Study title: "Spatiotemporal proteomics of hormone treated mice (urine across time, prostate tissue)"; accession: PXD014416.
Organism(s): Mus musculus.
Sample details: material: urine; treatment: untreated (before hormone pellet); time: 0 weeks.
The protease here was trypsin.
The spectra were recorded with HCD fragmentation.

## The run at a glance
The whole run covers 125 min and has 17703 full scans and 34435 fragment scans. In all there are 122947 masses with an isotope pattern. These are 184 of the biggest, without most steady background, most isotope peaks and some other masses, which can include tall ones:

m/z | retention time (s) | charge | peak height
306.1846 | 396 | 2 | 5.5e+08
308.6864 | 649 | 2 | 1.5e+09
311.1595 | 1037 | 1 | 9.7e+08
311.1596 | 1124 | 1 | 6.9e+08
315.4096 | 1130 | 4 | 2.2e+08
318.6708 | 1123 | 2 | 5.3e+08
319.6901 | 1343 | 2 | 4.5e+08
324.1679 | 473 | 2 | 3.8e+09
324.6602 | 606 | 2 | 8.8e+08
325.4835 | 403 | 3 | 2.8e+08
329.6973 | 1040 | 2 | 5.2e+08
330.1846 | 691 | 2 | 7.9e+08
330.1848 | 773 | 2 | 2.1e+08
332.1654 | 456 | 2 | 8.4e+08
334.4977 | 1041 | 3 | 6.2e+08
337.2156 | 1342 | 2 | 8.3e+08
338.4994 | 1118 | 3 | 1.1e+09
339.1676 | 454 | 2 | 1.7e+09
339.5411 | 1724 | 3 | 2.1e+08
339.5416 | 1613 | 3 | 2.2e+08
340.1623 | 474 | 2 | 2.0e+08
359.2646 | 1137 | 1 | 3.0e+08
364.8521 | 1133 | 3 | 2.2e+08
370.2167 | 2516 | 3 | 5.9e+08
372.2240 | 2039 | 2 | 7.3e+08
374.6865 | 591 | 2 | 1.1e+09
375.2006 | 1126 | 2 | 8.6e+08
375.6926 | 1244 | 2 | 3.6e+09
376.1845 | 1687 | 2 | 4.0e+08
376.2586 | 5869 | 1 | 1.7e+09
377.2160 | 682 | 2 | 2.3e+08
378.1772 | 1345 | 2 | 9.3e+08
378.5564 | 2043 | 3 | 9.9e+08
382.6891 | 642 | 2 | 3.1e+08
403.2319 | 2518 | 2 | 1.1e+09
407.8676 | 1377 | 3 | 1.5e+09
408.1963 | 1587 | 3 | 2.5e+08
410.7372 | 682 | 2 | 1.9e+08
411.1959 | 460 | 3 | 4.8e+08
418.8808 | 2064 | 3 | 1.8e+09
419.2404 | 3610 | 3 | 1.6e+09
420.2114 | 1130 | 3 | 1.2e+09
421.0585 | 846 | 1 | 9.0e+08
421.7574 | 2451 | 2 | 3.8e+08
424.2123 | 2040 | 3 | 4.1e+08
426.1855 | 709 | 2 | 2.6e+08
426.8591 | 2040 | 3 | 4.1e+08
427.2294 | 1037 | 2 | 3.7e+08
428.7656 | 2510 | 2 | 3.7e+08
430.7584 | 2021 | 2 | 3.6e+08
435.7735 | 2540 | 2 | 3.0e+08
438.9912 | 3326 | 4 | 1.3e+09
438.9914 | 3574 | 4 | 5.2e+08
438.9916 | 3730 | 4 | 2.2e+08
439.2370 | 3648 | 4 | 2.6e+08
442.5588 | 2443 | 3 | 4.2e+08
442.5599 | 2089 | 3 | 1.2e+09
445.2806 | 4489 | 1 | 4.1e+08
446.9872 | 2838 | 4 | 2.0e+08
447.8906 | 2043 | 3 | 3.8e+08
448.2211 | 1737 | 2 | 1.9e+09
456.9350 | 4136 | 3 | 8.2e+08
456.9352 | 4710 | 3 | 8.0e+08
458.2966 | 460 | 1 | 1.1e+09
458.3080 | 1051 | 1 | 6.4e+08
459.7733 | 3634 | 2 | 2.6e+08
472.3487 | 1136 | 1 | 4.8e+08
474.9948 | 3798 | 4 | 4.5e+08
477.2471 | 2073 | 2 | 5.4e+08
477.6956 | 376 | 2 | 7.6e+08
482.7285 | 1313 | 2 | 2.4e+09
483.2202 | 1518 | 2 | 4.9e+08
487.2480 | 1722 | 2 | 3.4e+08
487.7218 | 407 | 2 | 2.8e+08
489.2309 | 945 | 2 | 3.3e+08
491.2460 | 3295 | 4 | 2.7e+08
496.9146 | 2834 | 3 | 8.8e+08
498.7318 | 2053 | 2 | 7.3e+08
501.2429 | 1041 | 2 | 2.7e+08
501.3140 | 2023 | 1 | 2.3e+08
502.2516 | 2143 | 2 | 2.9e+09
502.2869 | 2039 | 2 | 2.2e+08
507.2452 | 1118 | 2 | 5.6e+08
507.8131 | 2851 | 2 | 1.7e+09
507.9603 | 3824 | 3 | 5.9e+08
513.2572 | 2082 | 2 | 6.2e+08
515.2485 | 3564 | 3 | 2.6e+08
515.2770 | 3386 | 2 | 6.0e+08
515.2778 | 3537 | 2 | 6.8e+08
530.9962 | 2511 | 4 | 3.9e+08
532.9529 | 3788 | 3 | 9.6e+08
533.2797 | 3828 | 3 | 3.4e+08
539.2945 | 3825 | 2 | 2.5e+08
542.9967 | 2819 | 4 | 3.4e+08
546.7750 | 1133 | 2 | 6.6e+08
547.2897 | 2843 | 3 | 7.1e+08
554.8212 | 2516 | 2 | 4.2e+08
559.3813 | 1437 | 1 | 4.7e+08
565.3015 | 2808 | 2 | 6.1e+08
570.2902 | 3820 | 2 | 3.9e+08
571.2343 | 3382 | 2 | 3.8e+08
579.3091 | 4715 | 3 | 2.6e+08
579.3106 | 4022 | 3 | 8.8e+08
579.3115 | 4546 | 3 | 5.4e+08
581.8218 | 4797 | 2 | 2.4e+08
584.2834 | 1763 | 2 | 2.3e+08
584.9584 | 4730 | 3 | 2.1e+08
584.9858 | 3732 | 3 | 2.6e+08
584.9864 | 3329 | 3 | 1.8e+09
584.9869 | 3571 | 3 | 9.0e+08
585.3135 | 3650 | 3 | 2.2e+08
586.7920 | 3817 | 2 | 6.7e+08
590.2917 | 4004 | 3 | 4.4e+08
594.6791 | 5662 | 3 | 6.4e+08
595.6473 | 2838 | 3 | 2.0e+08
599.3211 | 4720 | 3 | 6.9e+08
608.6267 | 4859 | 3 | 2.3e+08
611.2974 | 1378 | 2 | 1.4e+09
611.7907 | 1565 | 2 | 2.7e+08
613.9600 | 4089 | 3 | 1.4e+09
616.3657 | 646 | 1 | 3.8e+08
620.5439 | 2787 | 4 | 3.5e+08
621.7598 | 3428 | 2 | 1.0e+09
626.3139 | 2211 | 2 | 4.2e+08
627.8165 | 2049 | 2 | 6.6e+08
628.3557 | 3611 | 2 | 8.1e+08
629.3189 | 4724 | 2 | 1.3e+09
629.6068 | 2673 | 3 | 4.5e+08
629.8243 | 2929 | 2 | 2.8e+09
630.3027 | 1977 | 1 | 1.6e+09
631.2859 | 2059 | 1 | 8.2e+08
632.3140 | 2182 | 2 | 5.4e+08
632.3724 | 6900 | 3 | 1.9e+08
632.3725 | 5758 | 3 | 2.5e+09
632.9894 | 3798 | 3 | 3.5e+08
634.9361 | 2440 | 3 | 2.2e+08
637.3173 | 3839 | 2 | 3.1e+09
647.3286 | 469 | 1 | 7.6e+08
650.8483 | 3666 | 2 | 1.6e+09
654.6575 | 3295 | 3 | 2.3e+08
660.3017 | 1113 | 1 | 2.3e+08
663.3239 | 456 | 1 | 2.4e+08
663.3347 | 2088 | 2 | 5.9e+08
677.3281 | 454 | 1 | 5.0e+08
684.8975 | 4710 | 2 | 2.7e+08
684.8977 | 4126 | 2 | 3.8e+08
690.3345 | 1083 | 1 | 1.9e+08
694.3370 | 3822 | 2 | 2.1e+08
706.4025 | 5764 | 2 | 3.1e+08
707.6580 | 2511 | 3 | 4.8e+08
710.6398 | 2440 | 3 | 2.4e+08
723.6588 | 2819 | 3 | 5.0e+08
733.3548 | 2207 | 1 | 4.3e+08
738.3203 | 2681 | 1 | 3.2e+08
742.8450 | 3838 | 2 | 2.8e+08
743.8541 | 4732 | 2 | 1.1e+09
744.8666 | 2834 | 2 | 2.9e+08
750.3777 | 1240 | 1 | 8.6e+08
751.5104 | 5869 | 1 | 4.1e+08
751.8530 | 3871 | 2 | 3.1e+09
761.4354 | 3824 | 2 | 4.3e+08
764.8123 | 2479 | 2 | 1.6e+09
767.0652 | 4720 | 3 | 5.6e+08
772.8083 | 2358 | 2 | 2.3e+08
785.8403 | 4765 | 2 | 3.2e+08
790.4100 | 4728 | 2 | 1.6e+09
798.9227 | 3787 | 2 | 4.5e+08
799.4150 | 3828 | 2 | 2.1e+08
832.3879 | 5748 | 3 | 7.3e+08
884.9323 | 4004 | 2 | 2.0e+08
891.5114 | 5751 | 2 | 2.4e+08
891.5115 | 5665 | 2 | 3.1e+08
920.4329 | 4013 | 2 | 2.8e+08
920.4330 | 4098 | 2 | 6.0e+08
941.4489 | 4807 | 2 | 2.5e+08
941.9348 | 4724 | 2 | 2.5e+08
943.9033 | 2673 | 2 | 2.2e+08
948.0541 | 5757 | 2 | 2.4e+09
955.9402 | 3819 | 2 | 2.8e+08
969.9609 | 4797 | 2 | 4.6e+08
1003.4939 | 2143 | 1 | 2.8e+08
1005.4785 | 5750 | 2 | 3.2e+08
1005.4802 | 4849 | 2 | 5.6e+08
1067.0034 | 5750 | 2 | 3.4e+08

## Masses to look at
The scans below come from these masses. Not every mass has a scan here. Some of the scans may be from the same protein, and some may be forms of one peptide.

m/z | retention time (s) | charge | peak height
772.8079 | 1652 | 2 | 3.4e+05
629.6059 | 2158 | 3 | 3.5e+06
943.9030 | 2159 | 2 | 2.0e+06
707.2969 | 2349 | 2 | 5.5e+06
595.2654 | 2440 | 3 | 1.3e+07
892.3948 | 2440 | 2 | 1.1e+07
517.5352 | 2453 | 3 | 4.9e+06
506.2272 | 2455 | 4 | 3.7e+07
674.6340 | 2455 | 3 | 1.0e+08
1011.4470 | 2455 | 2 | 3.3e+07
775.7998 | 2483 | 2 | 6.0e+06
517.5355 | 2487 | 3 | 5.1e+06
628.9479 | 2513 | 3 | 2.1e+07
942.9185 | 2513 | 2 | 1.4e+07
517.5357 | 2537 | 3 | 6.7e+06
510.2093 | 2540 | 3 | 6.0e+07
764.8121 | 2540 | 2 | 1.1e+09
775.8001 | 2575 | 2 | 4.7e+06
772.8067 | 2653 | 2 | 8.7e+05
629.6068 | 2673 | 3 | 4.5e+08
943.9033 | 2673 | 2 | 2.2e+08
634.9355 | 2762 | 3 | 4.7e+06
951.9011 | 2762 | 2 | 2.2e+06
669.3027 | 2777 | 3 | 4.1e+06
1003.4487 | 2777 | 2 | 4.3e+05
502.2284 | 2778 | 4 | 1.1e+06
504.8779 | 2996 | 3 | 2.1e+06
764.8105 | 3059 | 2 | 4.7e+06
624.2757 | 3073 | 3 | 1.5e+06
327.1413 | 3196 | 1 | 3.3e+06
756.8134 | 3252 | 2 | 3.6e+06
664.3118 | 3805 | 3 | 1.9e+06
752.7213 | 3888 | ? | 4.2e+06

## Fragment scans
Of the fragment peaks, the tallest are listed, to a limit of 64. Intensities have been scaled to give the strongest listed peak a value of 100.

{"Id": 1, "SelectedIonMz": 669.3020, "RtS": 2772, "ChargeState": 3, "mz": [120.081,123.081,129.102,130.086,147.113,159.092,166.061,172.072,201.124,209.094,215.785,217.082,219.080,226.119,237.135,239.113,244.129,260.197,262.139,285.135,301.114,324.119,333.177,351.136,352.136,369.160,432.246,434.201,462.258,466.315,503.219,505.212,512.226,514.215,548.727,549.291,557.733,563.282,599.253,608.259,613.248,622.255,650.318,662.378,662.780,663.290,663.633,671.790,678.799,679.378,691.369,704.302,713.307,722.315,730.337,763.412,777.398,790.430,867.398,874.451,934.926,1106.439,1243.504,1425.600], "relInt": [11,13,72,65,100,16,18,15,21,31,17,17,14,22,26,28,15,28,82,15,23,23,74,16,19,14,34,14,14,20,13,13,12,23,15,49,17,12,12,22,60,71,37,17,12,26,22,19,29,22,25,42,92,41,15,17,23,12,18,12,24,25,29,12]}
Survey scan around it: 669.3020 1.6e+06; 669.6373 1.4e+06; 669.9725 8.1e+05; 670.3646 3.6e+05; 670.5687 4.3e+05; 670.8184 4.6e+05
Fragment ions: 129.102 y1-H2O, 130.086 y1-NH3, 147.113 y1, 201.124 internal TV, 217.082 internal SE, 219.080 internal SM, 239.113 b2, 244.129 y2-H2O, 262.139 y2, 333.177 y3, 432.246 y4, 434.201 b7^2, 505.212 b8-H2O^2, 514.215 b8^2, 548.727 b9-H2O^2, 557.733 b9^2, 563.282 y5, 613.248 b10-H2O^2, 622.255 b10^2, 650.318 y6, 663.633 p-NH3^3, 678.799 b11^2, 713.307 b12-H2O^2, 722.315 b12^2, 763.412 y7, 867.398 b7, 934.926 y16^2, 1243.504 b10, 1425.600 b12-H2O
Call: HTVRDEEC(cam)SELSMVADK (99%)

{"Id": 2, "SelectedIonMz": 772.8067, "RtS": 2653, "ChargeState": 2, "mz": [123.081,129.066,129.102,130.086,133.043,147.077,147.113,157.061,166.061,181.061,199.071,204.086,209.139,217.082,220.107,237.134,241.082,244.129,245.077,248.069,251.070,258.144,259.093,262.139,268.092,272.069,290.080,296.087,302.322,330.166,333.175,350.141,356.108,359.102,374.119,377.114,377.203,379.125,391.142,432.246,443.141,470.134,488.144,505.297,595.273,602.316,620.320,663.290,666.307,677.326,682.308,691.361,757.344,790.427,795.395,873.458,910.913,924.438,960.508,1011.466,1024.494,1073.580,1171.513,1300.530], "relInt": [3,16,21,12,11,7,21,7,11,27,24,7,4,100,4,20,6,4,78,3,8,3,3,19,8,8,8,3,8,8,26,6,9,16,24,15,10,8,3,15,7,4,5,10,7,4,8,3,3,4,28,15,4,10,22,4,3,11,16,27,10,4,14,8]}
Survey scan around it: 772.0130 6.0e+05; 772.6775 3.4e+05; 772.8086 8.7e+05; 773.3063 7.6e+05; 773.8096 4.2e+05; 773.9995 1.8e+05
Relative to scan 1, this peptide measures about 461.29 Da lighter. The peaks in common include scan 1's y1, y2, y3 and y4.
Fragment ions: 129.102 y1-H2O, 130.086 y1-NH3, 133.043 imm. C(cam), 147.113 y1, 217.082 a2, 241.082 internal EE-H2O, 244.129 y2-H2O, 245.077 b2, 248.069 internal C(cam)S, 251.070 internal SM(diox), 259.093 internal EE, 262.139 y2, 272.069 internal EC(cam)-H2O, 290.080 internal EC(cam), 330.166 internal SEL, 333.175 y3, 356.108 b3-H2O, 359.102 internal EC(cam)S-H2O, 374.119 b3, 377.114 internal EC(cam)S, 432.246 y4, 595.273 y5, 682.308 y6, 795.395 y7, 924.438 y8, 1011.466 y9, 1171.513 y10, 1300.530 y11
Call: DEEC(cam)SELSM(diox)VADK (90%)

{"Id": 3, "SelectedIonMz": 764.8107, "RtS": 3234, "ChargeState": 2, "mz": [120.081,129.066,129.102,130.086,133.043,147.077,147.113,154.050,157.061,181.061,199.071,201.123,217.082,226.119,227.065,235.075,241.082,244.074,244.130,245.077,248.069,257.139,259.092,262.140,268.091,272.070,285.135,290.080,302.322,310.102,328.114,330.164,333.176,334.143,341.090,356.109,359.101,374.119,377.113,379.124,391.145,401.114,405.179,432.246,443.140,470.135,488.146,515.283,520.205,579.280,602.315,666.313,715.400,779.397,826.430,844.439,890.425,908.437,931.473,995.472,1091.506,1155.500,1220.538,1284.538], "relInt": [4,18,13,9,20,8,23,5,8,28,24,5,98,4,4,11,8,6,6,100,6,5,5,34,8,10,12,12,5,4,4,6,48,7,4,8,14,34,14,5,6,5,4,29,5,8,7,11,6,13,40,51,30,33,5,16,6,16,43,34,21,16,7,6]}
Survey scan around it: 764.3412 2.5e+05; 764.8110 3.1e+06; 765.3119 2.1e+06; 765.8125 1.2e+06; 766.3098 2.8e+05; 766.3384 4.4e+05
Relative to scan 2, the neutral mass is about 15.99 Da lighter. Shared peaks include scan 2's b2, b3, y1, y2, y3 and y4. Shifted by that mass: scan 2's y5 to 579.280, y6 to 666.313, y7 to 779.397, y8 to 908.437, y9 to 995.472.
Fragment ions: 129.102 y1-H2O, 130.086 y1-NH3, 133.043 imm. C(cam), 147.113 y1, 201.123 internal LS, 217.082 a2, 227.065 b2-H2O, 235.075 internal SM(ox), 241.082 internal EE-H2O, 244.130 y2-H2O, 245.077 b2, 248.069 internal C(cam)S, 259.092 internal EE, 262.140 y2, 272.070 internal EC(cam)-H2O, 290.080 internal EC(cam), 330.164 internal SEL, 333.176 y3, 334.143 internal SM(ox)V, 356.109 b3-H2O, 359.101 internal EC(cam)S-H2O, 374.119 b3, 377.113 internal EC(cam)S, 405.179 internal SM(ox)VA, 432.246 y4, 515.283 y5-CH4SO, 579.280 y5, 602.315 y6-CH4SO, 666.313 y6, 715.400 y7-CH4SO, 779.397 y7, 844.439 y8-CH4SO, 890.425 y8-H2O, 908.437 y8, 931.473 y9-CH4SO, 995.472 y9, 1091.506 y10-CH4SO, 1155.500 y10, 1220.538 y11-CH4SO, 1284.538 y11
Call: DEEC(cam)SELSM(ox)VADK (99%)

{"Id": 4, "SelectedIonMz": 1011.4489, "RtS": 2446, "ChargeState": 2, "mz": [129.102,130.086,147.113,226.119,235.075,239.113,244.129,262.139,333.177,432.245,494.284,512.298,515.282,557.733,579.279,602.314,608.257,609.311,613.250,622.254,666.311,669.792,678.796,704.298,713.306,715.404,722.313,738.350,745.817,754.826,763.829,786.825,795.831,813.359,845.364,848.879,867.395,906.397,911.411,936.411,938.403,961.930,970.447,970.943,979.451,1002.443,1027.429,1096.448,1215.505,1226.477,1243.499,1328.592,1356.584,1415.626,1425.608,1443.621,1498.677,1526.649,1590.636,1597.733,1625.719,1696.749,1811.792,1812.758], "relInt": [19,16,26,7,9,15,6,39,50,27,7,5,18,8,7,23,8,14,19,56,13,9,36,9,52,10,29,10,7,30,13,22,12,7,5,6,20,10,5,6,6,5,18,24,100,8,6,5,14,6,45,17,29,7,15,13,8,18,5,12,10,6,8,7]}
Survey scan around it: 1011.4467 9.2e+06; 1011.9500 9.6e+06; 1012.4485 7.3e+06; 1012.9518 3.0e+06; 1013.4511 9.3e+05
Against scan 1, this peptide measures about 16.00 Da heavier. The peaks in common include that scan's b10, b10^2, b11^2, b12^2, y1, y2, y3 and y4. Shifted by that mass: that scan's y5 to 579.279, y6 to 666.311.
Fragment ions: 129.102 y1-H2O, 130.086 y1-NH3, 147.113 y1, 235.075 internal SM(ox), 239.113 b2, 244.129 y2-H2O, 262.139 y2, 333.177 y3, 432.245 y4, 494.284 b4, 515.282 y5-CH4SO, 557.733 b9^2, 579.279 y5, 602.314 y6-CH4SO, 609.311 b5, 613.250 b10-H2O^2, 622.254 b10^2, 666.311 y6, 669.792 b11-H2O^2, 678.796 b11^2, 713.306 b12-H2O^2, 722.313 b12^2, 738.350 b6, 786.825 b13-H2O^2, 795.831 b13^2, 845.364 b14^2, 867.395 b7, 938.403 b16^2, 979.451 p-CH4SO^2, 1002.443 p-H2O^2, 1027.429 b8, 1096.448 b9-H2O, 1215.505 a10, 1226.477 b10-NH3, 1243.499 b10, 1328.592 a11, 1356.584 b11, 1415.626 a12, 1425.608 b12-H2O, 1443.621 b12, 1526.649 b13-CH4SO, 1625.719 b14-CH4SO, 1696.749 b15-CH4SO, 1811.792 b16-CH4SO
Call: HTVRDEEC(cam)SELSM(ox)VADK (99%)

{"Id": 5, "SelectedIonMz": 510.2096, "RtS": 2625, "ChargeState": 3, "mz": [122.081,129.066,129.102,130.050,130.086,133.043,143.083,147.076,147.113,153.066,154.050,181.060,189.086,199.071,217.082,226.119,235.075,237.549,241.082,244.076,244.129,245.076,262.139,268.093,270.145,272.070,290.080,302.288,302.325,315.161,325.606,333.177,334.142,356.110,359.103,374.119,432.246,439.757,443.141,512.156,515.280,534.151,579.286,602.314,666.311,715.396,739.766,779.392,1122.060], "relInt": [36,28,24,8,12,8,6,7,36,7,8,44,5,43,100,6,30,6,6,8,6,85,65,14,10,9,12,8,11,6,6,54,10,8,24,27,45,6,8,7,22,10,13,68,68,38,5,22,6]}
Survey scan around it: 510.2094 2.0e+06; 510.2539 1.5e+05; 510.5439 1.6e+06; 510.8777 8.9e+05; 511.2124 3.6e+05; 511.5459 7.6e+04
The same neutral mass as scan 3, in a different charge state, but 10 min earlier. Shared peaks include that scan's b3, y1, y2, y3, y4, y5, y6 and y7.
Fragment ions: 129.102 y1-H2O, 130.086 y1-NH3, 133.043 imm. C(cam), 147.113 y1, 217.082 a2, 235.075 internal SM(ox), 244.129 y2-H2O, 245.076 b2, 262.139 y2, 272.070 internal EC(cam)-H2O, 290.080 internal EC(cam), 333.177 y3, 334.142 internal SM(ox)V, 356.110 b3-H2O, 374.119 b3, 432.246 y4, 515.280 y5-CH4SO, 534.151 b4, 579.286 y5, 602.314 y6-CH4SO, 666.311 y6, 715.396 y7-CH4SO, 779.392 y7
Call: DEEC(cam)SELSM(ox)VADK (99%)

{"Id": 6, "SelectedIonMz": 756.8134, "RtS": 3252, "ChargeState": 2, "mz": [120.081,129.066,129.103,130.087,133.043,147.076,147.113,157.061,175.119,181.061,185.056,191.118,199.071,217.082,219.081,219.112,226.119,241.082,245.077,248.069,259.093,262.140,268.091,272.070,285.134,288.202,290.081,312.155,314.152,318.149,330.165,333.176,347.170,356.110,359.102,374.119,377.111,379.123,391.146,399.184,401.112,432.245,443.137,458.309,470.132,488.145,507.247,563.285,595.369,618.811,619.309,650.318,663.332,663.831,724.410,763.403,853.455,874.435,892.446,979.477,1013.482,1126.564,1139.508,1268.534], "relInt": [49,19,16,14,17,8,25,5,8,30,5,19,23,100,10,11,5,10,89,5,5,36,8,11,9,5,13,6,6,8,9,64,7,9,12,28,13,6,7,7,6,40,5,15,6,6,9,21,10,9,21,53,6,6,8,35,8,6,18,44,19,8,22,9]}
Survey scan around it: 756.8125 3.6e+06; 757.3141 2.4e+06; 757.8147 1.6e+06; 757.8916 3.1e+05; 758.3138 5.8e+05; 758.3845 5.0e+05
Against scan 3, this peptide measures about 15.99 Da lighter. Recurring here: scan 3's b2, b3, y1, y2, y3 and y4. Moved by the same mass: that scan's y5 to 563.285, y6 to 650.318, y7 to 763.403, y8 to 892.446, y9 to 979.477.
Fragment ions: 129.103 y1-H2O, 130.087 y1-NH3, 133.043 imm. C(cam), 147.113 y1, 217.082 a2, 219.081 internal SM, 241.082 internal EE-H2O, 245.077 b2, 248.069 internal C(cam)S, 259.093 internal EE, 262.140 y2, 272.070 internal EC(cam)-H2O, 290.081 internal EC(cam), 312.155 internal SEL-H2O, 318.149 internal SMV, 330.165 internal SEL, 333.176 y3, 356.110 b3-H2O, 359.102 internal EC(cam)S-H2O, 374.119 b3, 377.111 internal EC(cam)S, 432.245 y4, 563.285 y5, 650.318 y6, 763.403 y7, 874.435 y8-H2O, 892.446 y8, 979.477 y9, 1139.508 y10
Call: DEEC(cam)SELSMVADK (99%)

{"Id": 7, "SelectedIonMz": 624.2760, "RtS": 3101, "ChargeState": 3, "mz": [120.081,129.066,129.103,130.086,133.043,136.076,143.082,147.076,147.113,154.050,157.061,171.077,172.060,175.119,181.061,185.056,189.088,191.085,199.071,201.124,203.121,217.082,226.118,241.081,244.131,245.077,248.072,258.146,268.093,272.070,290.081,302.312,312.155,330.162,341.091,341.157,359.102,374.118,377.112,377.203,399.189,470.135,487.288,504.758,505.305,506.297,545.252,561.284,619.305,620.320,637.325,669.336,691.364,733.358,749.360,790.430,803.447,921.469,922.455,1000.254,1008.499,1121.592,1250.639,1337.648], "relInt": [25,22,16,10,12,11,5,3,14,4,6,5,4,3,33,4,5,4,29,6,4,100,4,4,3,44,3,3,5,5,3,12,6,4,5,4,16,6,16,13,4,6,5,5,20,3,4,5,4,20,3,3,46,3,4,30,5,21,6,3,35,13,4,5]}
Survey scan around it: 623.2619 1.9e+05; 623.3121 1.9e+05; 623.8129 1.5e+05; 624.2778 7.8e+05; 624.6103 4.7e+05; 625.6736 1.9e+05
Against scan 6, the neutral mass is about 358.19 Da heavier. Recurring here: that scan's b2, b3 and y1. Shifted by that mass: scan 6's y2 to 620.320 (y5 here), y3 to 691.364 (y6 here), y4 to 790.430 (y7 here), y5 to 921.469 (y8 here), y6 to 1008.499 (y9 here).
Fragment ions: 129.103 y1-H2O, 130.086 y1-NH3, 133.043 imm. C(cam), 147.113 y1, 201.124 internal LS, 217.082 a2, 244.131 internal DK, 245.077 b2, 248.072 internal C(cam)S, 258.146 y2-H2O, 272.070 internal EC(cam)-H2O, 290.081 internal EC(cam), 359.102 internal EC(cam)S-H2O, 374.118 b3, 377.112 internal EC(cam)S, 377.203 y3, 487.288 y4-H2O, 504.758 y9^2, 505.305 y4, 620.320 y5, 669.336 y12^2, 691.364 y6, 749.360 y13^2, 790.430 y7, 921.469 y8, 1008.499 y9, 1121.592 y10, 1250.639 y11, 1337.648 y12
Call: DEEC(cam)SELSMVADKTEK (90%)

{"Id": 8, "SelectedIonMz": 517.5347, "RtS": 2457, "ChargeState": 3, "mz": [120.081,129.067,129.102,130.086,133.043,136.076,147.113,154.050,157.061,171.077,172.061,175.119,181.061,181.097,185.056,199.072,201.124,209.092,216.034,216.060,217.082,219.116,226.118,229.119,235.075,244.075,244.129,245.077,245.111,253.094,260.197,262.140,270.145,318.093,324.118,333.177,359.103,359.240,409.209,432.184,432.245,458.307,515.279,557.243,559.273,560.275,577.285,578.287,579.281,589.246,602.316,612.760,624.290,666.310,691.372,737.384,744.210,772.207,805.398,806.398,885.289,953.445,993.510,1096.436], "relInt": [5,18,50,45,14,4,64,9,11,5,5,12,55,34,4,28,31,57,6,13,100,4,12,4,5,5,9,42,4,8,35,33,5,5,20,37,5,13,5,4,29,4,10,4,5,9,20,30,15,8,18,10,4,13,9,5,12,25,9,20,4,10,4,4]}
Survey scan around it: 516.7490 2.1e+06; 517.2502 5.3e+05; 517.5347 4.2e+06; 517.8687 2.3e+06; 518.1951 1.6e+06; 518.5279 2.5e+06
Against scan 5, this peptide measures about 21.98 Da heavier. The peaks in common include that scan's b2, y1, y2, y3, y4, y5 and y6.
Fragment ions: 129.102 y1-H2O, 130.086 y1-NH3, 133.043 imm. C(cam), 147.113 y1, 217.082 a2, 244.129 y2-H2O, 245.077 b2, 245.111 y2-NH3, 262.140 y2, 333.177 y3, 432.245 y4, 515.279 y5-CH4SO, 557.243 y10-CH4SO^2, 579.281 y5, 589.246 y10^2, 602.316 y6-CH4SO, 666.310 y6, 744.210 a6, 772.207 b6, 885.289 b7
Call: DEEC(cam)SELSM(ox)VADK, carrying a sodium ion in place of a proton (+21.982 Da) at an undetermined site (90%)

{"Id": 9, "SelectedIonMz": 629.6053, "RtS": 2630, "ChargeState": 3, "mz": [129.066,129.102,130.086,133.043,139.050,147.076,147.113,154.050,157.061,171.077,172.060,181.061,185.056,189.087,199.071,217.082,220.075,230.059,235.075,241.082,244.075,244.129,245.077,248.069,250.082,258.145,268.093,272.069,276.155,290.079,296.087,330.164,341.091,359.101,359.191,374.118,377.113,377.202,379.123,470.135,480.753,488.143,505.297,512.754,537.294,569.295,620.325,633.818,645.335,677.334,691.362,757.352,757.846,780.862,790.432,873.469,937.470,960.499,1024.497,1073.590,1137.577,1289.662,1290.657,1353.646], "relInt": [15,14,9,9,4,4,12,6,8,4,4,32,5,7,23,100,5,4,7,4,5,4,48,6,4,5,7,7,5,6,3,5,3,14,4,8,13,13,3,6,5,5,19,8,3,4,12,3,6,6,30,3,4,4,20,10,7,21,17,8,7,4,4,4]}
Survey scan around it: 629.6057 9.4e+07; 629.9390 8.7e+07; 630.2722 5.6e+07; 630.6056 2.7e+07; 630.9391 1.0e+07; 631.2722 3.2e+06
Against scan 7, this peptide measures about 15.99 Da heavier. Shared peaks include scan 7's b2, b3, y1, y3, y4, y5, y6 and y7. Moved by the same mass, divided by the ion's charge: that scan's y8 to 937.470, y9 to 1024.497, y9^2 to 512.754, y10 to 1137.577, y12 to 1353.646.
Fragment ions: 129.102 y1-H2O, 130.086 y1-NH3, 133.043 imm. C(cam), 147.113 y1, 217.082 a2, 220.075 internal C(cam)S-CO, 230.059 internal C(cam)S-H2O, 235.075 internal SM(ox), 244.129 internal DK, 245.077 b2, 248.069 internal C(cam)S, 258.145 y2-H2O, 272.069 internal EC(cam)-H2O, 276.155 y2, 290.079 internal EC(cam), 330.164 internal SEL, 359.101 internal EC(cam)S-H2O, 359.191 y3-H2O, 374.118 b3, 377.113 internal EC(cam)S, 377.202 y3, 480.753 y9-CH4SO^2, 505.297 y4, 512.754 y9^2, 537.294 y10-CH4SO^2, 569.295 y10^2, 620.325 y5, 633.818 y11^2, 645.335 y12-CH4SO^2, 677.334 y12^2, 691.362 y6, 757.352 y13^2, 790.432 y7, 873.469 y8-CH4SO, 937.470 y8, 960.499 y9-CH4SO, 1024.497 y9, 1073.590 y10-CH4SO, 1137.577 y10, 1289.662 y12-CH4SO, 1290.657 y12-CH4SO M+1, 1353.646 y12
Call: DEEC(cam)SELSM(ox)VADKTEK (99%)

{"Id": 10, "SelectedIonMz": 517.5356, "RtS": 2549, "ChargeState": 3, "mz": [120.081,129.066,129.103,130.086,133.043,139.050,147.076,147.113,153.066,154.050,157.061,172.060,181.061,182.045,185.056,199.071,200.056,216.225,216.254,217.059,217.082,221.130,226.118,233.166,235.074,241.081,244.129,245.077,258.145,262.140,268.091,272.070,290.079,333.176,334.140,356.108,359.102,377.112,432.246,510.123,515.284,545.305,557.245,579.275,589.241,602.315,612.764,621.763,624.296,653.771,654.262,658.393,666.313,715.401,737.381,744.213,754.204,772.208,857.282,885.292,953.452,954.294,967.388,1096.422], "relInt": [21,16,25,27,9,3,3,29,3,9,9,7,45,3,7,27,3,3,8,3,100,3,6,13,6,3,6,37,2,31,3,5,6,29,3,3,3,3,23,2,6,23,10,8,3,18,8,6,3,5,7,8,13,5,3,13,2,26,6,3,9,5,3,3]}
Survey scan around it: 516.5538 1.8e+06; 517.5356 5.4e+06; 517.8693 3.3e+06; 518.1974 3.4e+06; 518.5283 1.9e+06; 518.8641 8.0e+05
The same precursor as scan 8, but 2 min later. Recurring here: that scan's b7, y1, y2, y3, y4, y5, y6 and y10^2.
Fragment ions: 129.103 y1-H2O, 130.086 y1-NH3, 133.043 imm. C(cam), 147.113 y1, 217.082 a2, 235.074 internal SM(ox), 244.129 y2-H2O, 245.077 b2, 262.140 y2, 272.070 internal EC(cam)-H2O, 290.079 internal EC(cam), 333.176 y3, 356.108 b3-H2O, 359.102 internal EC(cam)S-H2O, 377.112 internal EC(cam)S, 432.246 y4, 515.284 y5-CH4SO, 557.245 y10-CH4SO^2, 579.275 y5, 589.241 y10^2, 602.315 y6-CH4SO, 621.763 y11-CH4SO^2, 653.771 y11^2, 666.313 y6, 715.401 y7-CH4SO, 744.213 a6, 772.208 b6, 885.292 b7, 953.452 y9-CH4SO
Call: DEEC(cam)SELSM(ox)VADK with a sodium ion in place of a proton (+21.982 Da) (unlocalised) (90%)

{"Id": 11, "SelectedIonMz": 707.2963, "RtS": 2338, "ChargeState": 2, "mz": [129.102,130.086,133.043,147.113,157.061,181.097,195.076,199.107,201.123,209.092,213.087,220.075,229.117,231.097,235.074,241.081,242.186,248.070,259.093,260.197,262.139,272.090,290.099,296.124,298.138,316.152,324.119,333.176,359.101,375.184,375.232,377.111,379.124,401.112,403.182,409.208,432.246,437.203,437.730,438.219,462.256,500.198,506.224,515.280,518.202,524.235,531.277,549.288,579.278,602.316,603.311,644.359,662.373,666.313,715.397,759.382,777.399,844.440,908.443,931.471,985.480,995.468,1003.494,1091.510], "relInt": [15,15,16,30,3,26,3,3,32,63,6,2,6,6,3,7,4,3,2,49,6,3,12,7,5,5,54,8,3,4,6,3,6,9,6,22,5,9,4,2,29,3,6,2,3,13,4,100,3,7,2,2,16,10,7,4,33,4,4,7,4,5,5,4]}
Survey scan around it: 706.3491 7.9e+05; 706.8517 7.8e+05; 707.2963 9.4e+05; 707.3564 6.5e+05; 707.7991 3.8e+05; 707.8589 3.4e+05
Against scan 3, the neutral mass is about 115.03 Da lighter. Recurring here: that scan's y1, y2, y3, y4, y5, y6, y8 and y9. Moved by the same mass: that scan's b3 to 259.093 (b2 here).
Fragment ions: 129.102 y1-H2O, 130.086 y1-NH3, 133.043 imm. C(cam), 147.113 y1, 231.097 a2, 241.081 b2-H2O, 259.093 b2, 262.139 y2, 316.152 y3-NH3, 333.176 y3, 401.112 b3-H2O, 432.246 y4, 515.280 y5-CH4SO, 579.278 y5, 602.316 y6-CH4SO, 666.313 y6, 715.397 y7-CH4SO, 844.440 y8-CH4SO, 908.443 y8, 931.471 y9-CH4SO, 995.468 y9, 1091.510 y10-CH4SO
Call: EEC(cam)SELSM(ox)VADK (99%)

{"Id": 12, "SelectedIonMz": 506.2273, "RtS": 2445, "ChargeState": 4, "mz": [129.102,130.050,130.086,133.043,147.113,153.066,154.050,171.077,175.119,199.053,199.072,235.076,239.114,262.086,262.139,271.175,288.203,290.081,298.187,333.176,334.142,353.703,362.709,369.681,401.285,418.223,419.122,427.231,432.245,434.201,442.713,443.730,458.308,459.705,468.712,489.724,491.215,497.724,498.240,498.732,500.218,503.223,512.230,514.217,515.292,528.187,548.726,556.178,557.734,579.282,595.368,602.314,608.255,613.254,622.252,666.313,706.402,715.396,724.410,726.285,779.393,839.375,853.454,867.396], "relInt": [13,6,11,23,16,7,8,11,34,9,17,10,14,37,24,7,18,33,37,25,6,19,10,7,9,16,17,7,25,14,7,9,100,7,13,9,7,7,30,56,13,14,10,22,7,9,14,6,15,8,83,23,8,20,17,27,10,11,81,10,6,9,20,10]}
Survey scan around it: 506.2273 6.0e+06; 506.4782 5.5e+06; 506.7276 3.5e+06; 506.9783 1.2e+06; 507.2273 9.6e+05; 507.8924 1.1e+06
The same neutral mass as scan 4, at another charge and at about the same time. The peaks in common include that scan's b9^2, b10^2, y1, y2, y3, y4, y5 and y6.
Fragment ions: 129.102 y1-H2O, 130.086 y1-NH3, 133.043 imm. C(cam), 147.113 y1, 239.114 b2, 262.139 y2, 333.176 y3, 334.142 internal SM(ox)V, 369.681 b6^2, 419.122 internal EEC(cam), 432.245 y4, 434.201 b7^2, 489.724 y9-NH3^2, 498.240 y9^2, 514.217 b8^2, 548.726 b9-H2O^2, 557.734 b9^2, 579.282 y5, 602.314 y6-CH4SO, 613.254 b10-H2O^2, 622.252 b10^2, 666.313 y6, 715.396 y7-CH4SO, 779.393 y7, 867.396 b7
Call: HTVRDEEC(cam)SELSM(ox)VADK (99%)

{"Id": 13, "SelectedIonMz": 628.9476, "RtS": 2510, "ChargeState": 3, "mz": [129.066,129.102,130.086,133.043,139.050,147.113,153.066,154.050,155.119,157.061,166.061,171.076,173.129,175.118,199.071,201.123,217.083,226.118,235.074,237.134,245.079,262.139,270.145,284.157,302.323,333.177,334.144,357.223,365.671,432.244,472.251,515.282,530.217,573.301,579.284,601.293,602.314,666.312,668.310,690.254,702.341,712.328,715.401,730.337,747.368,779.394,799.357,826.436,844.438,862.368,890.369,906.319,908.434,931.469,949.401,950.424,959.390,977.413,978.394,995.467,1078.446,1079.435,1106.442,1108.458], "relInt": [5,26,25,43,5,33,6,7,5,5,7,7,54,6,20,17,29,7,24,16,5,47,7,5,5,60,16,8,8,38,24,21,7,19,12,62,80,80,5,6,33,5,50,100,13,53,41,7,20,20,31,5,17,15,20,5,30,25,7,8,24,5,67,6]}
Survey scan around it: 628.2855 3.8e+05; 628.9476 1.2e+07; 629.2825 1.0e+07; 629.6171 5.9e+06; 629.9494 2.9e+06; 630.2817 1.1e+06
Compared with scan 12, this peptide measures about 137.06 Da lighter. The peaks in common include that scan's y1, y2, y3, y4, y5, y6 and y7. Moved by the same mass, divided by the ion's charge: that scan's b7 to 730.337 (b6 here), b7^2 to 365.671 (b6^2 here).
Fragment ions: 129.102 y1-H2O, 130.086 y1-NH3, 133.043 imm. C(cam), 147.113 y1, 173.129 a2, 199.071 internal SE-H2O, 201.123 b2, 217.083 internal SE, 235.074 internal SM(ox), 245.079 internal DE, 262.139 y2, 333.177 y3, 334.144 internal SM(ox)V, 357.223 b3, 365.671 b6^2, 432.244 y4, 472.251 b4, 515.282 y5-CH4SO, 530.217 internal RDEE, 573.301 a5, 579.284 y5, 601.293 b5, 602.314 y6-CH4SO, 666.312 y6, 702.341 a6, 712.328 b6-H2O, 715.401 y7-CH4SO, 730.337 b6, 779.394 y7, 844.438 y8-CH4SO, 862.368 a7, 890.369 b7, 908.434 y8, 931.469 y9-CH4SO, 959.390 b8-H2O, 995.467 y9, 1078.446 a9, 1106.442 b9
Call: TVRDEEC(cam)SELSM(ox)VADK (99%)

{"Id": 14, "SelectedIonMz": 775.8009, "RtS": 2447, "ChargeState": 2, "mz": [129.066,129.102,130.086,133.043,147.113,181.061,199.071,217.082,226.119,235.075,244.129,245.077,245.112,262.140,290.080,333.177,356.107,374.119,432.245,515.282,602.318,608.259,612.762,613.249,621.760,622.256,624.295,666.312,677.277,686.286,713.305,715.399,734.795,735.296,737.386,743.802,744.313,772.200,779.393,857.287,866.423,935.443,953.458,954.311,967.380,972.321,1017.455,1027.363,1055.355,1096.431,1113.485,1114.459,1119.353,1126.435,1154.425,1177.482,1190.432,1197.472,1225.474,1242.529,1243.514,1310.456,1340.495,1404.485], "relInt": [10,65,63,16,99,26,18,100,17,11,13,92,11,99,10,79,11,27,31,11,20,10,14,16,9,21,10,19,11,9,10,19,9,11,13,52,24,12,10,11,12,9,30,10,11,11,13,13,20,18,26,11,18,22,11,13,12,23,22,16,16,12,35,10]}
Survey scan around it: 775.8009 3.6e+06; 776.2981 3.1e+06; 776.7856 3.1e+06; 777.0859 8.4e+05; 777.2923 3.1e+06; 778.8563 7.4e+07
Same neutral mass as scan 10, at another charge, but 2 min earlier. Recurring here: that scan's b2, b6, y1, y2, y3, y4 and y6.
Fragment ions: 129.102 y1-H2O, 130.086 y1-NH3, 133.043 imm. C(cam), 147.113 y1, 217.082 a2, 235.075 internal SM(ox), 244.129 y2-H2O, 245.077 b2, 245.112 y2-NH3, 262.140 y2, 290.080 internal EC(cam), 333.177 y3, 356.107 b3-H2O, 374.119 b3, 432.245 y4, 515.282 y5-CH4SO, 602.318 y6-CH4SO, 666.312 y6, 715.399 y7-CH4SO, 743.802 p-CH4SO^2, 772.200 b6, 779.393 y7, 866.423 y8-CH4SO, 953.458 y9-CH4SO, 954.311 b8-H2O, 972.321 b8, 1017.455 y9, 1055.355 b9-CH4SO, 1113.485 y10-CH4SO, 1119.353 b9, 1154.425 b10-CH4SO, 1177.482 y10, 1242.529 y11-CH4SO, 1340.495 b12-CH4SO, 1404.485 b12
Call: DEEC(cam)SELSM(ox)VADK plus a sodium ion in place of a proton (+21.982 Da), site not determined (90%)

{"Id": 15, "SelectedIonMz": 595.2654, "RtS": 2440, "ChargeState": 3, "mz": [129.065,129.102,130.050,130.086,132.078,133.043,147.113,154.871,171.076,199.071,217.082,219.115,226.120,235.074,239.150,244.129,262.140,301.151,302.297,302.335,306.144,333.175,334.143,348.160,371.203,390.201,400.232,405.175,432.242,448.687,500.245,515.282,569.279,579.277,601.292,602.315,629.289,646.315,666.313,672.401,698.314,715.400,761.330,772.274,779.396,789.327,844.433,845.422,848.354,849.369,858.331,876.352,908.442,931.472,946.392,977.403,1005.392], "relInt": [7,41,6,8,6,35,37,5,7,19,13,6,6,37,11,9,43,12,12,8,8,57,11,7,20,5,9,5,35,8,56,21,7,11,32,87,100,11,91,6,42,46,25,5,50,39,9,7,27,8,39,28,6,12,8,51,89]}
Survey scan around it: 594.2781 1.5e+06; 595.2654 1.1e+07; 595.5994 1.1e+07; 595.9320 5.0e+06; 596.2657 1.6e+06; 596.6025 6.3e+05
Compared with scan 13, this peptide measures about 101.05 Da lighter. Shared peaks include that scan's y1, y2, y3, y4, y5, y6, y7 and y8. Moved by the same mass: that scan's b4 to 371.203 (b3 here), b5 to 500.245 (b4 here), b6 to 629.289 (b5 here), b7 to 789.327 (b6 here), b9 to 1005.392 (b8 here).
Fragment ions: 129.102 y1-H2O, 130.086 y1-NH3, 133.043 imm. C(cam), 147.113 y1, 199.071 internal SE-H2O, 217.082 internal SE, 235.074 internal SM(ox), 239.150 b2-NH3, 244.129 y2-H2O, 262.140 y2, 306.144 b5-H2O^2, 333.175 y3, 334.143 internal SM(ox)V, 348.160 internal LSM(ox), 371.203 b3, 390.201 y7^2, 432.242 y4, 500.245 b4, 515.282 y5-CH4SO, 579.277 y5, 601.292 a5, 602.315 y6-CH4SO, 629.289 b5, 666.313 y6, 715.400 y7-CH4SO, 779.396 y7, 789.327 b6, 848.354 a7, 858.331 b7-H2O, 876.352 b7, 908.442 y8, 931.472 y9-CH4SO, 977.403 a8, 1005.392 b8
Call: VRDEEC(cam)SELSM(ox)VADK (99%)

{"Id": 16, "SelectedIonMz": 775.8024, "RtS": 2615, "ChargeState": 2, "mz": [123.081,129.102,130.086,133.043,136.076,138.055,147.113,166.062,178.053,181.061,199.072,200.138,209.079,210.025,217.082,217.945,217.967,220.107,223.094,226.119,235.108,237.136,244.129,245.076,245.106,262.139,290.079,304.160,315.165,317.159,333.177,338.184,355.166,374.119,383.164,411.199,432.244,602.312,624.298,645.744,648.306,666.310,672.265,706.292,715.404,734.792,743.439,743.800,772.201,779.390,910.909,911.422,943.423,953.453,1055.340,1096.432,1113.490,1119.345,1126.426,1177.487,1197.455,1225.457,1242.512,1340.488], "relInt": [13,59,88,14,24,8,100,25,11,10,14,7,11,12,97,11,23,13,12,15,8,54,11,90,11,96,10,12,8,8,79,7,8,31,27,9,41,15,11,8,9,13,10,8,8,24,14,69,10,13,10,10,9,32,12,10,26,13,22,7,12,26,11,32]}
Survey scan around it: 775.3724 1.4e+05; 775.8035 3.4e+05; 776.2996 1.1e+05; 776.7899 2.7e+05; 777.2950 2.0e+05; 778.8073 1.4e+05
The same precursor as scan 14, but 3 min later. The peaks in common include that scan's b9, y1, y2, y3, y4, y6, y7 and y10.
Fragment ions: 129.102 y1-H2O, 130.086 y1-NH3, 133.043 imm. C(cam), 147.113 y1, 217.082 a2, 244.129 y2-H2O, 245.076 b2, 262.139 y2, 290.079 internal EC(cam), 315.165 y3-H2O, 333.177 y3, 374.119 b3, 432.244 y4, 602.312 y6-CH4SO, 648.306 y6-H2O, 666.310 y6, 743.800 p-CH4SO^2, 772.201 b6, 779.390 y7, 953.453 y9-CH4SO, 1113.490 y10-CH4SO, 1119.345 b9, 1177.487 y10, 1225.457 b11-CH4SO, 1340.488 b12-CH4SO
Call: DEEC(cam)SELSM(ox)VADK, carrying a sodium ion in place of a proton (+21.982 Da) at an undetermined site (90%)

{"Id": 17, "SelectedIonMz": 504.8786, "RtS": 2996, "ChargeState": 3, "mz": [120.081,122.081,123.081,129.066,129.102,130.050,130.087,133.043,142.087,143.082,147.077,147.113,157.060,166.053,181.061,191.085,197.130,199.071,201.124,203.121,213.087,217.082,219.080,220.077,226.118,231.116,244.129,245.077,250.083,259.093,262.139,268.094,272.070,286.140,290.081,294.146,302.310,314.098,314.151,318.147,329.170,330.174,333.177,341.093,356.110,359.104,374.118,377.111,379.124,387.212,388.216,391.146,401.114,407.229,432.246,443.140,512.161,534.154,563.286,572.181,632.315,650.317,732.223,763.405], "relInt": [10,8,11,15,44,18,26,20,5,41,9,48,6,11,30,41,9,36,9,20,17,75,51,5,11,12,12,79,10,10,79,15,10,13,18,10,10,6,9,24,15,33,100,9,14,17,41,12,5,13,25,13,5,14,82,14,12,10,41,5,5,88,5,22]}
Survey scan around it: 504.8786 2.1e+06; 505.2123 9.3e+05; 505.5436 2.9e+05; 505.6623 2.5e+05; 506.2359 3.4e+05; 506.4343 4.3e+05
The same neutral mass as scan 6, at another charge, but 4 min earlier. Recurring here: that scan's b3, y1, y2, y3, y4, y5, y6 and y7.
Fragment ions: 129.102 y1-H2O, 130.087 y1-NH3, 133.043 imm. C(cam), 147.113 y1, 191.085 internal SM-CO, 201.124 internal LS, 203.121 internal MV-CO, 217.082 a2, 219.080 internal SM, 231.116 internal MV, 244.129 y2-H2O, 245.077 b2, 259.093 internal EE, 262.139 y2, 272.070 internal EC(cam)-H2O, 286.140 internal VAD, 290.081 internal EC(cam), 318.147 internal SMV, 333.177 y3, 356.110 b3-H2O, 359.104 internal EC(cam)S-H2O, 374.118 b3, 377.111 internal EC(cam)S, 432.246 y4, 534.154 b4, 563.286 y5, 650.317 y6, 763.405 y7
Call: DEEC(cam)SELSMVADK (99%)

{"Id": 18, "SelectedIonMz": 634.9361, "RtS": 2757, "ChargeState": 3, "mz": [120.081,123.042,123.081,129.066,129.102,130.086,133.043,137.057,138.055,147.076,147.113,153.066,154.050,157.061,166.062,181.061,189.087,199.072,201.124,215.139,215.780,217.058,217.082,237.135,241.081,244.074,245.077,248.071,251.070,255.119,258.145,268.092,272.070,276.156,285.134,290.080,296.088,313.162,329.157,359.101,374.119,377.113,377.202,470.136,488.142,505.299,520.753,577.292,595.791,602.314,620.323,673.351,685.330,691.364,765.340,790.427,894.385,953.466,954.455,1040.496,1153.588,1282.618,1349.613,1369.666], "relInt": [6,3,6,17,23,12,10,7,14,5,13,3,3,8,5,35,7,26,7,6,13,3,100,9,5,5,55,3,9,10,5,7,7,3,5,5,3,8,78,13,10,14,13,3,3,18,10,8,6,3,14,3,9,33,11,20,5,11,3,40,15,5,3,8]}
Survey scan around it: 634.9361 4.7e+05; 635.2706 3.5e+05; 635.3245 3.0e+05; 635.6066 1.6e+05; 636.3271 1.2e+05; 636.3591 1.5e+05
Against scan 7, this peptide measures about 31.98 Da heavier. Shared peaks include scan 7's b2, b3, y1, y3, y4, y5, y6 and y7. Shifted by that mass, divided by the ion's charge: that scan's y8 to 953.466, y9 to 1040.496, y9^2 to 520.753, y10 to 1153.588, y11 to 1282.618.
Fragment ions: 129.102 y1-H2O, 130.086 y1-NH3, 133.043 imm. C(cam), 147.113 y1, 201.124 internal LS, 217.082 a2, 245.077 b2, 248.071 internal C(cam)S, 251.070 internal SM(diox), 258.145 y2-H2O, 272.070 internal EC(cam)-H2O, 276.156 y2, 290.080 internal EC(cam), 359.101 internal EC(cam)S-H2O, 374.119 b3, 377.113 internal EC(cam)S, 377.202 y3, 505.299 y4, 520.753 y9^2, 577.292 y10^2, 602.314 y5-H2O, 620.323 y5, 673.351 y6-H2O, 685.330 y12^2, 691.364 y6, 765.340 y13^2, 790.427 y7, 894.385 y15^2, 953.466 y8, 1040.496 y9, 1153.588 y10, 1282.618 y11, 1369.666 y12
Call: DEEC(cam)SELSM(diox)VADKTEK (90%)

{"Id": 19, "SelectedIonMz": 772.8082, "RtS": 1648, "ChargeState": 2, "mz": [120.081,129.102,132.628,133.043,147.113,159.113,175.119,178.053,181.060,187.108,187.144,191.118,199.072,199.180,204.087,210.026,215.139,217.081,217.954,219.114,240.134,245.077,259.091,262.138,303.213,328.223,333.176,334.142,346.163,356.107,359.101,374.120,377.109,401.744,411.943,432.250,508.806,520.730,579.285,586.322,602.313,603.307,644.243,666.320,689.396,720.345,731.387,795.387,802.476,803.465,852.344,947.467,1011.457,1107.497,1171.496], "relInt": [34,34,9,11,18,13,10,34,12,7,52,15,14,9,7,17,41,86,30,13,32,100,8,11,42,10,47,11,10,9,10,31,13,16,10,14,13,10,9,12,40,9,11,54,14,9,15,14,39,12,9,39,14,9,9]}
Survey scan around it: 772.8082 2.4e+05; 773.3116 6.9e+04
The same precursor as scan 2, but 17 min earlier. The peaks in common include that scan's b3, y1, y2, y3, y4, y7, y9 and y10.
Fragment ions: 129.102 y1-H2O, 133.043 imm. C(cam), 147.113 y1, 217.081 a2, 245.077 b2, 262.138 y2, 333.176 y3, 334.142 internal M(diox)VA, 356.107 b3-H2O, 374.120 b3, 432.250 y4, 795.387 y7, 1011.457 y9, 1171.496 y10
Call: DEEC(cam)SELSM(diox)VADK (85%)

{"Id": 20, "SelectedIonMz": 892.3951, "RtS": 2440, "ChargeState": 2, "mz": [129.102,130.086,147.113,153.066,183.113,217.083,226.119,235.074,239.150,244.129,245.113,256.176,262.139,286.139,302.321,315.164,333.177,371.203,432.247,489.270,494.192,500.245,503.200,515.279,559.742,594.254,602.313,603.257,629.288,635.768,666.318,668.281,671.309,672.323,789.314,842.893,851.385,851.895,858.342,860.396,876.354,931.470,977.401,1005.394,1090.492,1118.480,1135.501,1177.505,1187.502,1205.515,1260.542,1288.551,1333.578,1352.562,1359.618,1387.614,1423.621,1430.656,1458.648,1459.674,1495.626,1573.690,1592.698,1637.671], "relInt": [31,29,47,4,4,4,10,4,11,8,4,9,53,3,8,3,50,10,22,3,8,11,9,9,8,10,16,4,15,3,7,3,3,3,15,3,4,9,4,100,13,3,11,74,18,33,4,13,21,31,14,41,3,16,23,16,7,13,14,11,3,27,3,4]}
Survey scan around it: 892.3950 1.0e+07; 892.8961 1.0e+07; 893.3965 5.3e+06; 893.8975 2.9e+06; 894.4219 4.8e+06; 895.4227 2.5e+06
The same neutral mass as scan 15, in a different charge state and at about the same time. Shared peaks include scan 15's b6, b7, b8, y1, y2, y3, y4 and y6.
Fragment ions: 129.102 y1-H2O, 130.086 y1-NH3, 147.113 y1, 217.083 internal SE, 235.074 internal SM(ox), 239.150 b2-NH3, 244.129 y2-H2O, 245.113 y2-NH3, 256.176 b2, 262.139 y2, 286.139 internal VAD, 315.164 y3-H2O, 333.177 y3, 371.203 b3, 432.247 y4, 494.192 b8-H2O^2, 500.245 b4, 503.200 b8^2, 515.279 y5-CH4SO, 559.742 b9^2, 594.254 b10-H2O^2, 602.313 y6-CH4SO, 603.257 b10^2, 629.288 b5, 666.318 y6, 789.314 b6, 858.342 b7-H2O, 860.396 p-CH4SO^2, 876.354 b7, 931.470 y9-CH4SO, 977.401 a8, 1005.394 b8, 1118.480 b9, 1187.502 b10-H2O, 1205.515 b10, 1288.551 b11-CH4SO, 1352.562 b11, 1387.614 b12-CH4SO, 1458.648 b13-CH4SO, 1637.671 b14
Call: VRDEEC(cam)SELSM(ox)VADK (99%)

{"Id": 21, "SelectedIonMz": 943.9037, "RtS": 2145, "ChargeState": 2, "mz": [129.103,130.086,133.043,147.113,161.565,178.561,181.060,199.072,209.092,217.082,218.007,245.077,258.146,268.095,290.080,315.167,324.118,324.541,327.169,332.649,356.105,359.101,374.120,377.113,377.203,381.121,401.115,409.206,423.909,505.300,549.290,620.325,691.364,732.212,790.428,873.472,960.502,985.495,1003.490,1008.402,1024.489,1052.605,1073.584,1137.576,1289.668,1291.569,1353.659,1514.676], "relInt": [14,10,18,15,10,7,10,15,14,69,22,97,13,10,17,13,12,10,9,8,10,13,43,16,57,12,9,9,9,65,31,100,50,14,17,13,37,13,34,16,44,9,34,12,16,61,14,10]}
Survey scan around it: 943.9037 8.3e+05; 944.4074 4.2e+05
The same neutral mass as scan 9, in a different charge state, but 8 min earlier. Recurring here: that scan's y3, y4, y5, y6, y7, y9, y10 and y12.
Fragment ions: 129.103 y1-H2O, 130.086 y1-NH3, 133.043 imm. C(cam), 147.113 y1, 217.082 a2, 245.077 b2, 258.146 y2-H2O, 290.080 internal EC(cam), 315.167 internal ADK, 356.105 b3-H2O, 359.101 internal EC(cam)S-H2O, 374.120 b3, 377.113 internal EC(cam)S, 377.203 y3, 505.300 y4, 620.325 y5, 691.364 y6, 732.212 b6-H2O, 790.428 y7, 873.472 y8-CH4SO, 960.502 y9-CH4SO, 1024.489 y9, 1073.584 y10-CH4SO, 1137.576 y10, 1353.659 y12
Call: DEEC(cam)SELSM(ox)VADKTEK (99%)

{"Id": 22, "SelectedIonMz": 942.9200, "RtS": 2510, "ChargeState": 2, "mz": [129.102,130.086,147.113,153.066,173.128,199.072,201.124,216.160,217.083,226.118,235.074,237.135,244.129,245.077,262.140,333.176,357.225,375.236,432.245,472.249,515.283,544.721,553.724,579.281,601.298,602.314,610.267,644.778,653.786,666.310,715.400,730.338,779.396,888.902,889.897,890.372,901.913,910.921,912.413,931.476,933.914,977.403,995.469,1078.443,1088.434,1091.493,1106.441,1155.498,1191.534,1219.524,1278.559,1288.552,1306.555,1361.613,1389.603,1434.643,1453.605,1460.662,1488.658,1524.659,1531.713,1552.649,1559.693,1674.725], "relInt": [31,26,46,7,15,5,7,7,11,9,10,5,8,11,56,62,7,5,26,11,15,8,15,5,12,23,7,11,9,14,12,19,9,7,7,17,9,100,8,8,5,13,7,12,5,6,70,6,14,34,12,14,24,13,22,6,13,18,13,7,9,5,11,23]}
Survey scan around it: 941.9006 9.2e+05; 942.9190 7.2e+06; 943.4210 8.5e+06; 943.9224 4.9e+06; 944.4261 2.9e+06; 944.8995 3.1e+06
Same neutral mass as scan 13, at another charge and at about the same time. Shared peaks include scan 13's y1, y2, y3, y4, y5, y6, y7 and y9.
Fragment ions: 129.102 y1-H2O, 130.086 y1-NH3, 147.113 y1, 173.128 a2, 199.072 internal SE-H2O, 201.124 b2, 217.083 internal SE, 235.074 internal SM(ox), 244.129 y2-H2O, 245.077 internal DE, 262.140 y2, 333.176 y3, 357.225 b3, 432.245 y4, 472.249 b4, 515.283 y5-CH4SO, 544.721 b9-H2O^2, 553.724 b9^2, 579.281 y5, 601.298 b5, 602.314 y6-CH4SO, 610.267 b10^2, 644.778 b11-H2O^2, 653.786 b11^2, 666.310 y6, 715.400 y7-CH4SO, 730.338 b6, 779.396 y7, 890.372 b7, 910.921 p-CH4SO^2, 931.476 y9-CH4SO, 933.914 p-H2O^2, 977.403 b8, 995.469 y9, 1078.443 a9, 1088.434 b9-H2O, 1106.441 b9, 1155.498 y10, 1191.534 a10, 1219.524 b10, 1278.559 a11, 1288.552 b11-H2O, 1306.555 b11, 1389.603 b12-CH4SO, 1453.605 b12, 1488.658 b13-CH4SO, 1524.659 a13, 1552.649 b13, 1559.693 b14-CH4SO, 1674.725 b15-CH4SO
Call: TVRDEEC(cam)SELSM(ox)VADK (99%)

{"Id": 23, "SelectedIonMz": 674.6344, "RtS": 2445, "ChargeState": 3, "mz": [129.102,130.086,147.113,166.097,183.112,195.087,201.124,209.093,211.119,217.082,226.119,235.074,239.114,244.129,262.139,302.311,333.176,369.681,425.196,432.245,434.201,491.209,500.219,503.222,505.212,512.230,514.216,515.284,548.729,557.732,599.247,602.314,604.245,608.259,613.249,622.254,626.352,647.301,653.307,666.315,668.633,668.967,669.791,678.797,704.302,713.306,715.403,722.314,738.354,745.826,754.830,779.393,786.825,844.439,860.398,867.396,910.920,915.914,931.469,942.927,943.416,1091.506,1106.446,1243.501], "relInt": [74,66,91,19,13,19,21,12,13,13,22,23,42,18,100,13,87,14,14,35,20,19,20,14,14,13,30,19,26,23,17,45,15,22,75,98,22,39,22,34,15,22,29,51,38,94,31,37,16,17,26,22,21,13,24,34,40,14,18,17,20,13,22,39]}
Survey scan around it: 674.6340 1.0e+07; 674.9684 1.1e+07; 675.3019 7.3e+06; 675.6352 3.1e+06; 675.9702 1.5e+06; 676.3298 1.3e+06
Same neutral mass as scan 12, at another charge and at about the same time. Recurring here: that scan's b9^2, b10^2, y1, y2, y3, y4, y6 and y7.
Fragment ions: 129.102 y1-H2O, 130.086 y1-NH3, 147.113 y1, 183.112 internal TV-H2O, 201.124 internal TV, 211.119 a2, 217.082 internal SE, 235.074 internal SM(ox), 239.114 b2, 244.129 y2-H2O, 262.139 y2, 333.176 y3, 369.681 b6^2, 425.196 b7-H2O^2, 432.245 y4, 434.201 b7^2, 505.212 b8-H2O^2, 514.216 b8^2, 515.284 y5-CH4SO, 548.729 b9-H2O^2, 557.732 b9^2, 602.314 y6-CH4SO, 613.249 b10-H2O^2, 622.254 b10^2, 666.315 y6, 668.633 p-H2O^3, 668.967 p-H2O^3 M+1, 669.791 b11-H2O^2, 678.797 b11^2, 713.306 b12-H2O^2, 715.403 y7-CH4SO, 722.314 b12^2, 738.354 b6, 779.393 y7, 786.825 b13-H2O^2, 844.439 y8-CH4SO, 867.396 b7, 910.920 y16-CH4SO^2, 931.469 y9-CH4SO, 942.927 y16^2, 1091.506 y10-CH4SO, 1243.501 b10
Call: HTVRDEEC(cam)SELSM(ox)VADK (99%)

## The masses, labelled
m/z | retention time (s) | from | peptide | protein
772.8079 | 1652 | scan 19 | DEEC(cam)SELSM(diox)VADK | Mup11 (or a close relative)
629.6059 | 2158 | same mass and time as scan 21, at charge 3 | DEEC(cam)SELSM(ox)VADKTEK | Mup11 (or a close relative)
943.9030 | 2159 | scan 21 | DEEC(cam)SELSM(ox)VADKTEK | Mup11 (or a close relative)
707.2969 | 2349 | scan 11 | EEC(cam)SELSM(ox)VADK | Mup11 (or a close relative)
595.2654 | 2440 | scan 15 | VRDEEC(cam)SELSM(ox)VADK | Mup11 (or a close relative)
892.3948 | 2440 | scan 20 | VRDEEC(cam)SELSM(ox)VADK | Mup11 (or a close relative)
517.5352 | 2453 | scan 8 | DEEC(cam)SELSM(ox)VADK, carrying a sodium ion in place of a proton (+21.982 Da) at an undetermined site | Mup11 (or a close relative)
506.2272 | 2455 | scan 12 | HTVRDEEC(cam)SELSM(ox)VADK | Mup11 (or a close relative)
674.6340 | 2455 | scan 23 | HTVRDEEC(cam)SELSM(ox)VADK | Mup11 (or a close relative)
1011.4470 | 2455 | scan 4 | HTVRDEEC(cam)SELSM(ox)VADK | Mup11 (or a close relative)
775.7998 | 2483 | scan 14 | DEEC(cam)SELSM(ox)VADK plus a sodium ion in place of a proton (+21.982 Da), site not determined | Mup11 (or a close relative)
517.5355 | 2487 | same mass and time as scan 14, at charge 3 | DEEC(cam)SELSM(ox)VADK, carrying a sodium ion in place of a proton (+21.982 Da) at an undetermined site | Mup11 (or a close relative)
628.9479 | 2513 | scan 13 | TVRDEEC(cam)SELSM(ox)VADK | Mup11 (or a close relative)
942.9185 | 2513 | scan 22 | TVRDEEC(cam)SELSM(ox)VADK | Mup11 (or a close relative)
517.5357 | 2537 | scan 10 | DEEC(cam)SELSM(ox)VADK, carrying a sodium ion in place of a proton (+21.982 Da) at an undetermined site | Mup11 (or a close relative)
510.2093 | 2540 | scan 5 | DEEC(cam)SELSM(ox)VADK | Mup11 (or a close relative)
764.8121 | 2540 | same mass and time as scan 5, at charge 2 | DEEC(cam)SELSM(ox)VADK | Mup11 (or a close relative)
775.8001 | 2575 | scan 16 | DEEC(cam)SELSM(ox)VADK with a sodium ion in place of a proton (+21.982 Da); the site is not settled | Mup11 (or a close relative)
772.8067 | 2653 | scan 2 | DEEC(cam)SELSM(diox)VADK | Mup11 (or a close relative)
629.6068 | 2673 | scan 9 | DEEC(cam)SELSM(ox)VADKTEK | Mup11 (or a close relative)
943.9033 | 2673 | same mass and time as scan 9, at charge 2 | DEEC(cam)SELSM(ox)VADKTEK | Mup11 (or a close relative)
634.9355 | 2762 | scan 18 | DEEC(cam)SELSM(diox)VADKTEK | Mup11 (or a close relative)
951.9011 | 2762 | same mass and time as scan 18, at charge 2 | DEEC(cam)SELSM(diox)VADKTEK | Mup11 (or a close relative)
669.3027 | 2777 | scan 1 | HTVRDEEC(cam)SELSMVADK | Mup11 (or a close relative)
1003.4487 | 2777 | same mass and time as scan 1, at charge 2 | HTVRDEEC(cam)SELSMVADK | Mup11 (or a close relative)
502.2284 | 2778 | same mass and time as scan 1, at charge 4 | HTVRDEEC(cam)SELSMVADK | Mup11 (or a close relative)
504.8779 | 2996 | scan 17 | DEEC(cam)SELSMVADK | Mup11 (or a close relative)
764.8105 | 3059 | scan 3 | DEEC(cam)SELSM(ox)VADK | Mup11 (or a close relative)
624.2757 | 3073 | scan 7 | DEEC(cam)SELSMVADKTEK | Mup11 (or a close relative)
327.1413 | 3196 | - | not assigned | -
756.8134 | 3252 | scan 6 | DEEC(cam)SELSMVADK | Mup11 (or a close relative)
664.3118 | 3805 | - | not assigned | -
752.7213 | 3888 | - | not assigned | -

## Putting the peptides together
- Scans 1, 2, 3, 4, 5, 6, 7, 8, 9, 10, 11, 12, 13, 14, 15, 16, 17, 18, 19, 20, 21, 22 and 23: 6 peptides of Major urinary protein 11 (Mup11, P04938). These scans cover residues 76-95 of its 181 residues. Each could also come from a close relative.